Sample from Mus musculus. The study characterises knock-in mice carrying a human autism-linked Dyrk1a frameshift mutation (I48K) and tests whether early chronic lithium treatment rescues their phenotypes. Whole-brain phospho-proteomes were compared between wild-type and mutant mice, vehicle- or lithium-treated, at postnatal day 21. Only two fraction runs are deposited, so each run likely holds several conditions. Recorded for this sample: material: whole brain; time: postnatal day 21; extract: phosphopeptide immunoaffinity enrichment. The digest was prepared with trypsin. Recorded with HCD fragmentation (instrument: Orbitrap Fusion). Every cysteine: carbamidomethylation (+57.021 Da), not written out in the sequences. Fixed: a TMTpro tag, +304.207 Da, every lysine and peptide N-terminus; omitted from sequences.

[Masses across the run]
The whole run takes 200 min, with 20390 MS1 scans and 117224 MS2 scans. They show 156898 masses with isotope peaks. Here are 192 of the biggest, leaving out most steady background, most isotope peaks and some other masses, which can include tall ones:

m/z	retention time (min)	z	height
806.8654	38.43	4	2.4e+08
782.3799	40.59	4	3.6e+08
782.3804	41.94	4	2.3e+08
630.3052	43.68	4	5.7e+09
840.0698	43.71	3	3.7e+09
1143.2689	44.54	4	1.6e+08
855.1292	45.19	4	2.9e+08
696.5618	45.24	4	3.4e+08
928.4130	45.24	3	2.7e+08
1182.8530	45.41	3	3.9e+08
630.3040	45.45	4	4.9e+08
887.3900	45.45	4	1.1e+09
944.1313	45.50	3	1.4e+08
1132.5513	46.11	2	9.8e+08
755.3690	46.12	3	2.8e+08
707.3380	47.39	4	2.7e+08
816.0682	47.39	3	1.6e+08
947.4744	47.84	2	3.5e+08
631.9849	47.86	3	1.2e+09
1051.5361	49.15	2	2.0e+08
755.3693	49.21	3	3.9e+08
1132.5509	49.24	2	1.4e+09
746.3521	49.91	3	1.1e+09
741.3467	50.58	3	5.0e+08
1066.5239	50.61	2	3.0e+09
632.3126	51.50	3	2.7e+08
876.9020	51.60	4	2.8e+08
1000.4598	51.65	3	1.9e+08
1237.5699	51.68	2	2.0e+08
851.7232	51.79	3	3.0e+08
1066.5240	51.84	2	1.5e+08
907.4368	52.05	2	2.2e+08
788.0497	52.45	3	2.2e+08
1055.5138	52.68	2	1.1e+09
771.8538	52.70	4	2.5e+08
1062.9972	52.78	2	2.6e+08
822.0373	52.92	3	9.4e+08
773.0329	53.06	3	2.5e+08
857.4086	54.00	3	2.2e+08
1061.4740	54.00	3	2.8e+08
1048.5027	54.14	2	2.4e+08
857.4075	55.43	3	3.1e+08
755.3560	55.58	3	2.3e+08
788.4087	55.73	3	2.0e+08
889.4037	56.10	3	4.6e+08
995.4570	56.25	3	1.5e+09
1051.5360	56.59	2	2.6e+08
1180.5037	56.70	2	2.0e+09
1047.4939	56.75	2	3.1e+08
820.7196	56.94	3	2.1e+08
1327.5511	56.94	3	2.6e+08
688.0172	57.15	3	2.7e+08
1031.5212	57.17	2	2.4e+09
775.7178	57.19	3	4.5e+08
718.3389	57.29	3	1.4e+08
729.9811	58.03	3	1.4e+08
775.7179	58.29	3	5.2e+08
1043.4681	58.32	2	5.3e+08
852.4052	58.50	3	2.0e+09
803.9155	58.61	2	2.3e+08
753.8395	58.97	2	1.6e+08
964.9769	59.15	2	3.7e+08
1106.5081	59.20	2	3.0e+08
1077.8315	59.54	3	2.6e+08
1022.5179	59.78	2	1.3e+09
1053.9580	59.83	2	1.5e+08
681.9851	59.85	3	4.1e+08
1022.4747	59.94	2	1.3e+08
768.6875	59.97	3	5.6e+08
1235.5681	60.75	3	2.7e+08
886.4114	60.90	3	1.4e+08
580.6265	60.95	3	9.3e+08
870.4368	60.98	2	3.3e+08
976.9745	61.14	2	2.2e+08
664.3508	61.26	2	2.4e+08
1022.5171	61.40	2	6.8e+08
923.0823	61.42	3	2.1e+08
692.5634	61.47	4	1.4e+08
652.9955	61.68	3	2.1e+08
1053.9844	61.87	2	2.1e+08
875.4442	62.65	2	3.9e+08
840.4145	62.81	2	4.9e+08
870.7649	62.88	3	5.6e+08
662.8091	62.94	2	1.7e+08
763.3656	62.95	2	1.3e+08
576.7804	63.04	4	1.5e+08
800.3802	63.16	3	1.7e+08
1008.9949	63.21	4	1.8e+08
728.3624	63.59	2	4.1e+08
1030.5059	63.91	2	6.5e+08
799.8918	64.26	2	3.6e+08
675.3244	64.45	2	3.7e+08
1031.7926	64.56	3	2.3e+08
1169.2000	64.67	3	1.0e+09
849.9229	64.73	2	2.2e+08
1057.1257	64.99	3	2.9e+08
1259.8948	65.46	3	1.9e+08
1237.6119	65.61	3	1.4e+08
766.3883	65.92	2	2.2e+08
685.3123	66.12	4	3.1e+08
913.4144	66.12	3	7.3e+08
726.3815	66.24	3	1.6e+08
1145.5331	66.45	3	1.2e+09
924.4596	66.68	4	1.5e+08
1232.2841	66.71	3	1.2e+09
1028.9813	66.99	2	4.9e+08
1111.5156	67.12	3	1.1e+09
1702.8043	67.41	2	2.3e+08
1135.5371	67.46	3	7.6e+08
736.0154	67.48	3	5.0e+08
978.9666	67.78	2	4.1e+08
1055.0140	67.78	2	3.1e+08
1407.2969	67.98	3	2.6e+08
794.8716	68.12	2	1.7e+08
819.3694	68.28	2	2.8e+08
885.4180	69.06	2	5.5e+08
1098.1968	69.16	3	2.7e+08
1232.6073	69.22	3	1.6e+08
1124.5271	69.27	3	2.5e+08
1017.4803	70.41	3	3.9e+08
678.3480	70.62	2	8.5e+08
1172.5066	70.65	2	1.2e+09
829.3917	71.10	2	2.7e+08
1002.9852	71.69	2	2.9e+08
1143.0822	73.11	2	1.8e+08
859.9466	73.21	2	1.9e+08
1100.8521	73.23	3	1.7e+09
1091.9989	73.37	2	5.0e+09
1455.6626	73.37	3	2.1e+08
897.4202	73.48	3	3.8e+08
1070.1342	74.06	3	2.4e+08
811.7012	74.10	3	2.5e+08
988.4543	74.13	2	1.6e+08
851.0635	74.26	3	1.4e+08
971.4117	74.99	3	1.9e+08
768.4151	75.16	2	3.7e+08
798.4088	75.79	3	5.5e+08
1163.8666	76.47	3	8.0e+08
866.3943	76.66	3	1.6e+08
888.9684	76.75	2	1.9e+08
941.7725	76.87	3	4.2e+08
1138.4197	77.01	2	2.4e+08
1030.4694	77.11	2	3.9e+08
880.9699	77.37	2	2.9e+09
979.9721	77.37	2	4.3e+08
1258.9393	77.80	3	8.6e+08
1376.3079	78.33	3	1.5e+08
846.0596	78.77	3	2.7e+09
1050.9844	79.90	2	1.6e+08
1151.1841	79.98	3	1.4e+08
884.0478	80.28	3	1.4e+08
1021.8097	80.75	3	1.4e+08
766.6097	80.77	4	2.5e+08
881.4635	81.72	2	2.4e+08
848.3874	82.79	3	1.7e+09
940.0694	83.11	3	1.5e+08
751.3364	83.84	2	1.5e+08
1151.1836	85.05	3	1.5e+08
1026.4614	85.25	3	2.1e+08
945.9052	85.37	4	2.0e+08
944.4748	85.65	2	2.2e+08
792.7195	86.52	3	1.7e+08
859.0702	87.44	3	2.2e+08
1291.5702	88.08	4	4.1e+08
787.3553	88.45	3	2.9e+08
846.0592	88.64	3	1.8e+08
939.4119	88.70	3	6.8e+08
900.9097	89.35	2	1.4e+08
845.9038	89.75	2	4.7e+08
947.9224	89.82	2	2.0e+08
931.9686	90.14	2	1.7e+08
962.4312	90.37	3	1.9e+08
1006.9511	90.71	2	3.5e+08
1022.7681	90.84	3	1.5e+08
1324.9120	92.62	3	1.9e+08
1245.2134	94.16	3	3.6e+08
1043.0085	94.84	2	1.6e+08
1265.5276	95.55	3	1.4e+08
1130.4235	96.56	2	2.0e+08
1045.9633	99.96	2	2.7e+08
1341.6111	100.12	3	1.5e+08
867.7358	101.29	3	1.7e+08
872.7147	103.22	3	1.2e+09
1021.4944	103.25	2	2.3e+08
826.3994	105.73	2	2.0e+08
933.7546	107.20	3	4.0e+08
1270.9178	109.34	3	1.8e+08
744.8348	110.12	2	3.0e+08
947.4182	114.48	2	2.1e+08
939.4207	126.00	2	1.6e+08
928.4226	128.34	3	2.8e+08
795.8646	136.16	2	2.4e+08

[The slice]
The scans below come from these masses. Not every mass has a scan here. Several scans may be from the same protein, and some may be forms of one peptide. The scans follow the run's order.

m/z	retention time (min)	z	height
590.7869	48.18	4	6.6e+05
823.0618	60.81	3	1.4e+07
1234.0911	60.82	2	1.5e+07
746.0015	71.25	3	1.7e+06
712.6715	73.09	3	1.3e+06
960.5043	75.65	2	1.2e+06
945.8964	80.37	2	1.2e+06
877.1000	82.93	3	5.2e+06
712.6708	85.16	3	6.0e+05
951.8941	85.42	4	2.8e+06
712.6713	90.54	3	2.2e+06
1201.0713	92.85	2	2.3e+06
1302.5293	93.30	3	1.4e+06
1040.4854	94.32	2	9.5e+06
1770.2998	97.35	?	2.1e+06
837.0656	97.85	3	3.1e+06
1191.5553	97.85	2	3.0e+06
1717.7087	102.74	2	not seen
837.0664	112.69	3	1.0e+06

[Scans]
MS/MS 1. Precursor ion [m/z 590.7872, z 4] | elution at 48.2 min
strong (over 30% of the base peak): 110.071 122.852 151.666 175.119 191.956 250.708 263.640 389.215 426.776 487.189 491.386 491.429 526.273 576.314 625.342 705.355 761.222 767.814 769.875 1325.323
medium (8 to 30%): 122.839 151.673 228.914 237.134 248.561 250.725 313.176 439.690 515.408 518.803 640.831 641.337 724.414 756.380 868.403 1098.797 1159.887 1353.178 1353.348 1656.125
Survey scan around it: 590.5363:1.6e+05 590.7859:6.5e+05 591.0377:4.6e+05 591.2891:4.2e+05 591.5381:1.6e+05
Assigned peaks: 110.071 -> imm(H), 175.119 -> y1, 237.134 -> VH internal, 263.640 -> y4²⁺, 313.176 -> y5²⁺, 389.215 -> y3, 426.776 -> b2²⁺, 518.803 -> b4-H3PO4²⁺, 526.273 -> y4, 576.314 -> b5-H3PO4²⁺, 625.342 -> y5, 640.831 -> b6-H3PO4²⁺, 641.337 -> b6-H3PO4²⁺ 13C, 705.355 -> b7-H3PO4²⁺, 724.414 -> y6, 769.875 -> b8-H3PO4²⁺, 868.403 -> b9²⁺
Leading candidate: KDS(+79.97)DDEEEVVHVDR, probability 99%

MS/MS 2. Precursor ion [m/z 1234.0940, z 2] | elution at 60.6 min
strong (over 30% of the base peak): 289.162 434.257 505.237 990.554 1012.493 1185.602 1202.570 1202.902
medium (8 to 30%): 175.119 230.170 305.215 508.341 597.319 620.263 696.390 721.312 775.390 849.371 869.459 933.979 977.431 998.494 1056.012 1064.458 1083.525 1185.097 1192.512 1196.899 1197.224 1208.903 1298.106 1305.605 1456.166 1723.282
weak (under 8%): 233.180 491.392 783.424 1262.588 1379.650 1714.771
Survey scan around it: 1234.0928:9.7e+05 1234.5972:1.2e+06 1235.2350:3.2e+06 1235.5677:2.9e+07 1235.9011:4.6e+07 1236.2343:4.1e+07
Assigned peaks: 305.215 -> intact tag, 508.341 -> y2, 775.390 -> b5-H3PO4, 990.554 -> y7, 998.494 -> y16²⁺, 1185.097 -> p-H3PO4²⁺, 1185.602 -> p-H3PO4²⁺ 13C, 1379.650 -> b10-H3PO4
Leading candidate: S(+79.97)ASQDCIETTPGAQEGK, probability 65%; SAS(+79.97)QDCIETTPGAQEGK, probability 20%

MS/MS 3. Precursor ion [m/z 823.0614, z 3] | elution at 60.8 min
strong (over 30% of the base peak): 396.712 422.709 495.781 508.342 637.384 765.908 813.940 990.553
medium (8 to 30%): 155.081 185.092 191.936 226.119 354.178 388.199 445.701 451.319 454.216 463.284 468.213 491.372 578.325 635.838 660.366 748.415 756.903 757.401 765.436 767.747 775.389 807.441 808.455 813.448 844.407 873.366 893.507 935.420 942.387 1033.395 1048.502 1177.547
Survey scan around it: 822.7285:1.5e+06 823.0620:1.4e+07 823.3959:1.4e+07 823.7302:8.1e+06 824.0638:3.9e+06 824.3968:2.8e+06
Assigned peaks: 155.081 -> PG internal, 226.119 -> PGA internal, 354.178 -> PGAQ internal, 451.319 -> y1, 463.284 -> b2, 495.781 -> y7²⁺, 508.342 -> y2, 637.384 -> y3, 660.366 -> b4-H3PO4, 748.415 -> y4-NH3, 765.436 -> y4, 775.389 -> b5-H3PO4, 873.366 -> b5, 893.507 -> y6, 935.420 -> b6-H3PO4, 990.553 -> y7, 1033.395 -> b6, 1048.502 -> b7-H3PO4, 1177.547 -> b8-H3PO4
Leading candidate: SAS(+79.97)QDCIETTPGAQEGK, probability 95%

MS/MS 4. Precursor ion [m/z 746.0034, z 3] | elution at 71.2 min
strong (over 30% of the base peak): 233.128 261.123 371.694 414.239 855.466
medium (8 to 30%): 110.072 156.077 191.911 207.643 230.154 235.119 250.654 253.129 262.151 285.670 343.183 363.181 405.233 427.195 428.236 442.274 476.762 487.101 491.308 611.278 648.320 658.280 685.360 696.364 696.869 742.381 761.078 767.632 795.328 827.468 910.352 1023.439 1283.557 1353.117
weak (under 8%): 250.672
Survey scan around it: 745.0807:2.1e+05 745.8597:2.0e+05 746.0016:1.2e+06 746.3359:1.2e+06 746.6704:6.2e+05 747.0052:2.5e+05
Assigned peaks: 110.072 -> imm(H), 156.077 -> y1, 233.128 -> PY-CO internal, 235.119 -> y2-H2O, 253.129 -> y2, 261.123 -> PY internal, 285.670 -> b2²⁺, 343.183 -> b3²⁺, 363.181 -> b4-NH3²⁺, 371.694 -> b4²⁺, 427.195 -> y4, 428.236 -> b5²⁺, 442.274 -> b1, 476.762 -> b6²⁺, 611.278 -> y6, 685.360 -> b3, 742.381 -> b4, 795.328 -> y8-H3PO4, 827.468 -> a5, 855.466 -> b5, 910.352 -> y9-H3PO4, 1023.439 -> y10-H3PO4, 1283.557 -> y12-H3PO4
Leading candidate: HQDGLPYIDDS(+79.97)PSSSPH, probability 98%

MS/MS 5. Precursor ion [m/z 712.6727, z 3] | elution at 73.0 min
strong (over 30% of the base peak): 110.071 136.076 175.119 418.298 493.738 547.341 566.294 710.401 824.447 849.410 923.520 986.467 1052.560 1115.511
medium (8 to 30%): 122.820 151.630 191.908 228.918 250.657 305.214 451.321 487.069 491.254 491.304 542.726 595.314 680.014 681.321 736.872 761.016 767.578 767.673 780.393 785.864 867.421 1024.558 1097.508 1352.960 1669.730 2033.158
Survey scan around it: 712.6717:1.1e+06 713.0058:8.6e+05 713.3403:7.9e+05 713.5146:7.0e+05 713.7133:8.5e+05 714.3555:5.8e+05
Assigned peaks: 110.071 -> imm(H), 136.076 -> imm(Y), 175.119 -> y1, 305.214 -> intact tag, 418.298 -> b1, 493.738 -> y8-H3PO4²⁺, 542.726 -> y8²⁺, 547.341 -> b2, 566.294 -> y4, 595.314 -> b7²⁺, 680.014 -> p-H3PO4³⁺, 681.321 -> y5, 710.401 -> b3, 736.872 -> b10-H3PO4²⁺, 780.393 -> y6, 785.864 -> b10²⁺, 824.447 -> b4, 849.410 -> y7-H3PO4, 923.520 -> b5, 986.467 -> y8-H3PO4, 1024.558 -> a6, 1052.560 -> b6, 1115.511 -> y9-H3PO4
Leading candidate: IEYNVEHS(+79.97)VDYVER, probability 99%

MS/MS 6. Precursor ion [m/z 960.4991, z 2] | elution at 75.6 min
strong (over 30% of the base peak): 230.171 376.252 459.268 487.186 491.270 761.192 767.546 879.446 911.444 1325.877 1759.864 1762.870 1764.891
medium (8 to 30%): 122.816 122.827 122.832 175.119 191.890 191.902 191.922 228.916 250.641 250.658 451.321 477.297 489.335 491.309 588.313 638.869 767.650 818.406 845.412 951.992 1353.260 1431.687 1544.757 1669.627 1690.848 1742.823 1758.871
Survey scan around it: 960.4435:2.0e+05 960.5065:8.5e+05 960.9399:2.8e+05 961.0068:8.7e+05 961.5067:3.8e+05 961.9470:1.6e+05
Assigned peaks: 175.119 -> y1, 376.252 -> b1, 459.268 -> y4, 489.335 -> b2, 588.313 -> y5, 845.412 -> y7, 951.992 -> p-NH3²⁺, 1544.757 -> y13
Leading candidate: AIEQSIEQEEGLNR, probability 90%

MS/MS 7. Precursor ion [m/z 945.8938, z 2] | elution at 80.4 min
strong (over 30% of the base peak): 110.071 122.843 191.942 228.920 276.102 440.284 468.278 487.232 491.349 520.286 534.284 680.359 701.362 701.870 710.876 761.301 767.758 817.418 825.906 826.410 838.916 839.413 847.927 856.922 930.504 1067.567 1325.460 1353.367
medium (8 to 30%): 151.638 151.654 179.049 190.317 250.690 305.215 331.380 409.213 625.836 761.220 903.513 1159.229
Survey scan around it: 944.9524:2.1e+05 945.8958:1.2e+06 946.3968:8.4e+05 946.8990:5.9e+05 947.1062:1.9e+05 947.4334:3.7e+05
Assigned peaks: 110.071 -> imm(H), 179.049 -> y1, 276.102 -> y2, 305.215 -> intact tag, 440.284 -> a1, 468.278 -> b1, 534.284 -> b6²⁺, 680.359 -> b3, 817.418 -> b4, 930.504 -> b5, 1067.567 -> b6
Leading candidate: YPDHLHIS(+79.97)TS(+79.97)PC, probability 50%; YPDHLHIST(+79.97)S(+79.97)PC, probability 35%; YPDHLHIS(+79.97)T(+79.97)SPC, probability 15%

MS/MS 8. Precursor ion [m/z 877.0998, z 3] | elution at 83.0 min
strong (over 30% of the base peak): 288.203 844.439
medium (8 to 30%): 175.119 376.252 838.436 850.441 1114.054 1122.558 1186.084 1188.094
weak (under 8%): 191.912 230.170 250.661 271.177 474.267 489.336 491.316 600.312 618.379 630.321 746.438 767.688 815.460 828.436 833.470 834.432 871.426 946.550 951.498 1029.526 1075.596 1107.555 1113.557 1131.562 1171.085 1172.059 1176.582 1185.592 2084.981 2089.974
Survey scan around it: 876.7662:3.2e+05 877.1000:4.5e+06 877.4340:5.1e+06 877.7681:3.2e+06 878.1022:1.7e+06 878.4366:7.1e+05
Relative to scan 6, this peptide measures about 709.29 Da heavier. Recurring here: that scan's b1, b2 and y1.
Assigned peaks: 175.119 -> y1, 271.177 -> y2-NH3, 288.203 -> y2, 376.252 -> b1, 474.267 -> y4, 489.336 -> b2, 600.312 -> y11-H3PO4²⁺, 618.379 -> b3, 630.321 -> y6-H3PO4, 746.438 -> b4, 815.460 -> b5-H2O, 833.470 -> b5, 844.439 -> p-H3PO4³⁺, 871.426 -> p-NH3³⁺, 946.550 -> b6, 951.498 -> b14²⁺, 1029.526 -> b16-H3PO4²⁺, 1075.596 -> b7, 1122.558 -> b18-H3PO4²⁺
Leading candidate: AIEQSIEQEEGLNRSS(+79.97)ADLR, probability 65%; AIEQSIEQEEGLNRS(+79.97)SADLR, probability 35%

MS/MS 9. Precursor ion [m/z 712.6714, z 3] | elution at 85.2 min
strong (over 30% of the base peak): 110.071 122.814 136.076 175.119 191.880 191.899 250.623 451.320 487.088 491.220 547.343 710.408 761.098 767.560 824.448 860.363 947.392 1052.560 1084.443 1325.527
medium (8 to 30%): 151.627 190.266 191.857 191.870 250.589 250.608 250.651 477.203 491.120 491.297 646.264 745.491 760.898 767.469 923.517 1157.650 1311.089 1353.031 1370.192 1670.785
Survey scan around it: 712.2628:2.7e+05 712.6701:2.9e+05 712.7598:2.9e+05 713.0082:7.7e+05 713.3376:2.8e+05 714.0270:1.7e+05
Same precursor as scan 5, but 12 min later. A modification may sit on another residue here, which would move the fragments between the two sites. The peaks in common include that scan's b2, b3, b4, b5, b6 and y1.
Assigned peaks: 110.071 -> imm(H), 136.076 -> imm(Y), 175.119 -> y1, 547.343 -> b2, 646.264 -> y4, 710.408 -> b3, 824.448 -> b4, 860.363 -> y6, 923.517 -> b5, 947.392 -> y7, 1052.560 -> b6, 1084.443 -> y8
Leading candidate: IEYNVEHSVDY(+79.97)VER, probability 99%

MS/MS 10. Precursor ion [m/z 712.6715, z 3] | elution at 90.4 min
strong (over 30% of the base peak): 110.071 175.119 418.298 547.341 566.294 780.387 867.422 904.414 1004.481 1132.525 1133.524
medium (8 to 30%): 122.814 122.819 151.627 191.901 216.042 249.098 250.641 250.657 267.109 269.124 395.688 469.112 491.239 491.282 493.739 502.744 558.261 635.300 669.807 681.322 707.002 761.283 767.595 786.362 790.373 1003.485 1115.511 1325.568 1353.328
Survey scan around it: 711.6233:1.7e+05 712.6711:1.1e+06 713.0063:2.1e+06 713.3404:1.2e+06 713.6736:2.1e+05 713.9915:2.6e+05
Same precursor as scan 5, but 17 min later. A modification may sit on another residue here, which would move the fragments between the two sites. The peaks in common include that scan's b1, b2, y1, y4, y5 and y6.
Assigned peaks: 110.071 -> imm(H), 175.119 -> y1, 216.042 -> imm(Y(ph)), 249.098 -> EH-H2O internal, 267.109 -> EH internal, 418.298 -> b1, 493.739 -> y8-H2O²⁺, 502.744 -> y8²⁺, 547.341 -> b2, 558.261 -> y9-H2O²⁺, 566.294 -> y4, 635.300 -> b7²⁺, 669.807 -> b8-H2O²⁺, 681.322 -> y5, 707.002 -> p-NH3³⁺, 780.387 -> y6, 790.373 -> b3, 867.422 -> y7, 904.414 -> b4, 1003.485 -> b5, 1004.481 -> y8, 1132.525 -> b6, 1133.524 -> y9
Leading candidate: IEY(+79.97)NVEHSVDYVER, probability 99%

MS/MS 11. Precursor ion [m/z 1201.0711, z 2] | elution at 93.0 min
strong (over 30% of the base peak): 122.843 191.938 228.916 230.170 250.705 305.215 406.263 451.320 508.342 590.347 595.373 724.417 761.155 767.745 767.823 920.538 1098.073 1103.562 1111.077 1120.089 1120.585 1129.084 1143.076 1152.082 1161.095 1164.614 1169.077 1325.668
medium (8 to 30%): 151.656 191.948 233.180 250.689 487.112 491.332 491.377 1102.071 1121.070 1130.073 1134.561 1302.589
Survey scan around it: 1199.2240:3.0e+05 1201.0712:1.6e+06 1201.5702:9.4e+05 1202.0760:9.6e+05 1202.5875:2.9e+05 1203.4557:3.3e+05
Assigned peaks: 305.215 -> intact tag, 406.263 -> b1, 451.320 -> y1, 508.342 -> y2, 590.347 -> b3-H3PO4, 595.373 -> y3, 724.417 -> y4, 920.538 -> y6-CH4SO, 1152.082 -> p-H3PO4²⁺, 1164.614 -> y8-CH4SO, 1169.077 -> p-CH4SO²⁺, 1302.589 -> b8
Leading candidate: TTT(+79.97)NEELEDM(+15.99)LESGK, probability 75%; TT(+79.97)TNEELEDM(+15.99)LESGK, probability 25%

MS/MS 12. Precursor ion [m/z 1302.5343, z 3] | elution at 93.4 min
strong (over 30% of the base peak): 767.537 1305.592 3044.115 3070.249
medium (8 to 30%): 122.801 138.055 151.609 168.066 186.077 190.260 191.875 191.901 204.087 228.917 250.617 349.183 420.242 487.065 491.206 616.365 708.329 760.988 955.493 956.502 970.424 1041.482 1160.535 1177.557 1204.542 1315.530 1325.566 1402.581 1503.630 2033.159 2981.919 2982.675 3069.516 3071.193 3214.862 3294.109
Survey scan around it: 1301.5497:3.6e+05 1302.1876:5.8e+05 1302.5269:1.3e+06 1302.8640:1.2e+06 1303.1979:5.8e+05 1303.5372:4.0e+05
Assigned peaks: 349.183 -> y3, 708.329 -> y7, 970.424 -> y9, 1041.482 -> b8, 1204.542 -> b9, 1305.592 -> b10, 1315.530 -> y12, 1402.581 -> y13, 1503.630 -> y14
Leading candidate: SFEDSGGGYTPDCS(+79.97)SNENLTSSEEDFSSGQSSR picked at isotope +1, probability 40%; SFEDSGGGYTPDCSS(+79.97)NENLTSSEEDFSSGQSSR picked at isotope +1, probability 40%; none of these, probability 20%

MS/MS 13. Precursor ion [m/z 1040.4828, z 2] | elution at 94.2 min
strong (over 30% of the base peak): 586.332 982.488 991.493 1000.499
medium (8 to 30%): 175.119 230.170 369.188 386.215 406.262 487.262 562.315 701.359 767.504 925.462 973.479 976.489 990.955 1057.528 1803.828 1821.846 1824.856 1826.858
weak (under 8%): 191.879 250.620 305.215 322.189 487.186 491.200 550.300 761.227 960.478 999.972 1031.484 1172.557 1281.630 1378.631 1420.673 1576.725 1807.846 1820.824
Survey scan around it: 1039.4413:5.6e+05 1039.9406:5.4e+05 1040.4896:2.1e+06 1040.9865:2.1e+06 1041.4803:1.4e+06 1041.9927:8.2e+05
Assigned peaks: 175.119 -> y1, 305.215 -> intact tag, 369.188 -> y3-NH3, 386.215 -> y3, 406.262 -> b1, 487.262 -> y4, 562.315 -> b3-H3PO4, 586.332 -> y5, 701.359 -> y6, 925.462 -> b6-H3PO4, 991.493 -> p-H3PO4²⁺, 1031.484 -> p-H2O²⁺, 1057.528 -> y9, 1172.557 -> y10, 1281.630 -> b9-H3PO4, 1420.673 -> y12, 1576.725 -> y14-H3PO4
Leading candidate: TSS(+79.97)FTDQLDDVTPNR, probability 65%; TS(+79.97)SFTDQLDDVTPNR, probability 30%

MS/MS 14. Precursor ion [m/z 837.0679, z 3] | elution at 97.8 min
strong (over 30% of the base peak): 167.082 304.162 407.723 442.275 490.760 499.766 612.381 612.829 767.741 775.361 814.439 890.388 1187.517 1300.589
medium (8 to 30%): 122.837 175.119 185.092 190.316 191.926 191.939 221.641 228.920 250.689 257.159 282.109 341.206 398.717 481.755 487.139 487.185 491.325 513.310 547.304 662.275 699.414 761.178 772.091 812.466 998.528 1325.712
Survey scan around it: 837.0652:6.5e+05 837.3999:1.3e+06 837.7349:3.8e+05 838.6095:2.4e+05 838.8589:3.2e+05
Assigned peaks: 167.082 -> PS-H2O internal, 175.119 -> y1, 185.092 -> PS internal, 221.641 -> b1²⁺, 257.159 -> b2²⁺, 304.162 -> y2, 341.206 -> b4-H2O²⁺, 398.717 -> b5-H2O²⁺, 407.723 -> b5²⁺, 442.275 -> b1, 490.760 -> b7-H2O²⁺, 499.766 -> b7²⁺, 513.310 -> b2, 547.304 -> b8-H2O²⁺, 612.381 -> b3, 662.275 -> y5, 699.414 -> b4, 775.361 -> y6, 814.439 -> b5, 890.388 -> y7, 998.528 -> b7, 1187.517 -> y10-H3PO4
Leading candidate: HAVSDPSILDS(+79.97)LDLNEDER, probability 98%

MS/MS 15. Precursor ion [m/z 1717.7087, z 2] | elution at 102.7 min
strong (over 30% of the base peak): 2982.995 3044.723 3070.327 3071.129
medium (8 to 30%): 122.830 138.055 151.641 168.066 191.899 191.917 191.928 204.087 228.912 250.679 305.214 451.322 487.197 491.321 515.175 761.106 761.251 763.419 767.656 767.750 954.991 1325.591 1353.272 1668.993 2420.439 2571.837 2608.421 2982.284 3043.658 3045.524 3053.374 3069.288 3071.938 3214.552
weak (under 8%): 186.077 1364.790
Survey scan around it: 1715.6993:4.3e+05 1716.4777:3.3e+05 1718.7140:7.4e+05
Assigned peaks: nothing assigned
Leading candidate: no peptide assigned

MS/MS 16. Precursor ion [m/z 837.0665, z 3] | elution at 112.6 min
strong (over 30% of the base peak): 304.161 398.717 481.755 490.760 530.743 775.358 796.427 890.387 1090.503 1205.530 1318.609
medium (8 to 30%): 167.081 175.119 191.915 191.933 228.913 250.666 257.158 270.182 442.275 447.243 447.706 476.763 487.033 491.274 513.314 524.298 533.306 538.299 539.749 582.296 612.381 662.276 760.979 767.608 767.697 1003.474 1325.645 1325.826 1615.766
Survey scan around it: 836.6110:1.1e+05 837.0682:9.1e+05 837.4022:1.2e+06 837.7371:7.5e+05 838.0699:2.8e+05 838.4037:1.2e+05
The same precursor as scan 14, but 15 min later. A modification may sit on another residue here, which would move the fragments between the two sites. Shared peaks include scan 14's b2, b2²⁺, b3, y1, y2, y5, y6 and y7.
Assigned peaks: 175.119 -> y1, 257.158 -> b2²⁺, 304.161 -> y2, 398.717 -> b5-H3PO4²⁺, 442.275 -> b1, 447.243 -> b6-H3PO4²⁺, 447.706 -> b5²⁺, 490.760 -> b7-H3PO4²⁺, 513.314 -> b2, 530.743 -> b7-H2O²⁺, 539.749 -> b7²⁺, 612.381 -> b3, 662.276 -> y5, 775.358 -> y6, 796.427 -> b5-H3PO4, 890.387 -> y7, 1003.474 -> y8, 1090.503 -> y9, 1205.530 -> y10, 1318.609 -> y11
Leading candidate: HAVS(+79.97)DPSILDSLDLNEDER, probability 99%

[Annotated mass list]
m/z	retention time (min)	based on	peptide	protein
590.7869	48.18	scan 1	KDS(+79.97)DDEEEVVHVDR	Stx1b
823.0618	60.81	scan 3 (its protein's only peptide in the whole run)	SAS(+79.97)QDCIETTPGAQEGK	Apba2 (rests on one peptide)
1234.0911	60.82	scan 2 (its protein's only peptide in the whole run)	S(+79.97)ASQDCIETTPGAQEGK (site uncertain)	Apba2 (rests on one peptide)
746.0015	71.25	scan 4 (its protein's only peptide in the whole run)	HQDGLPYIDDS(+79.97)PSSSPH	Bcr (rests on one peptide)
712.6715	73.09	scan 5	IEYNVEHS(+79.97)VDYVER	Stx1b
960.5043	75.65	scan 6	AIEQSIEQEEGLNR	Stx1b
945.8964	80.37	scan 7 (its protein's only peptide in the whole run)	YPDHLHIS(+79.97)TS(+79.97)PC (site uncertain)	Cacng7 (rests on one peptide)
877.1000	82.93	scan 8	AIEQSIEQEEGLNRSS(+79.97)ADLR (site uncertain)	Stx1b
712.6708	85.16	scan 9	IEYNVEHSVDY(+79.97)VER	Stx1b
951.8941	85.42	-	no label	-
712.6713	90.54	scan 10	IEY(+79.97)NVEHSVDYVER	Stx1b
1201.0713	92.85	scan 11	TTT(+79.97)NEELEDM(+15.99)LESGK (site uncertain)	Stx1b
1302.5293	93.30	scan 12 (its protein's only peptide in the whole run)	SFEDSGGGYTPDCS(+79.97)SNENLTSSEEDFSSGQSSR picked at isotope +1 (only a guess)	Bcr, if the peptide is right (rests on one peptide)
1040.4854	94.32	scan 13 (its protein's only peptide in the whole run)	TSS(+79.97)FTDQLDDVTPNR (site uncertain)	Golga4 (rests on one peptide)
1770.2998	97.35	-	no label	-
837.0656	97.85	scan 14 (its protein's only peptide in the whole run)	HAVSDPSILDS(+79.97)LDLNEDER	Eif2s1 (rests on one peptide)
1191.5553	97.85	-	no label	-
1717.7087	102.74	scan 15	no label	-
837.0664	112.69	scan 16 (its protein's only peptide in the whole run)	HAVS(+79.97)DPSILDSLDLNEDER	Eif2s1 (rests on one peptide)

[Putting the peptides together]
- Scans 1, 5, 6, 8, 9, 10 and 11: 5 peptides of Syntaxin-1B (Stx1b, P61264). These scans cover residues 12-25, 94-113, 158-172 and 232-245 of its 288 residues.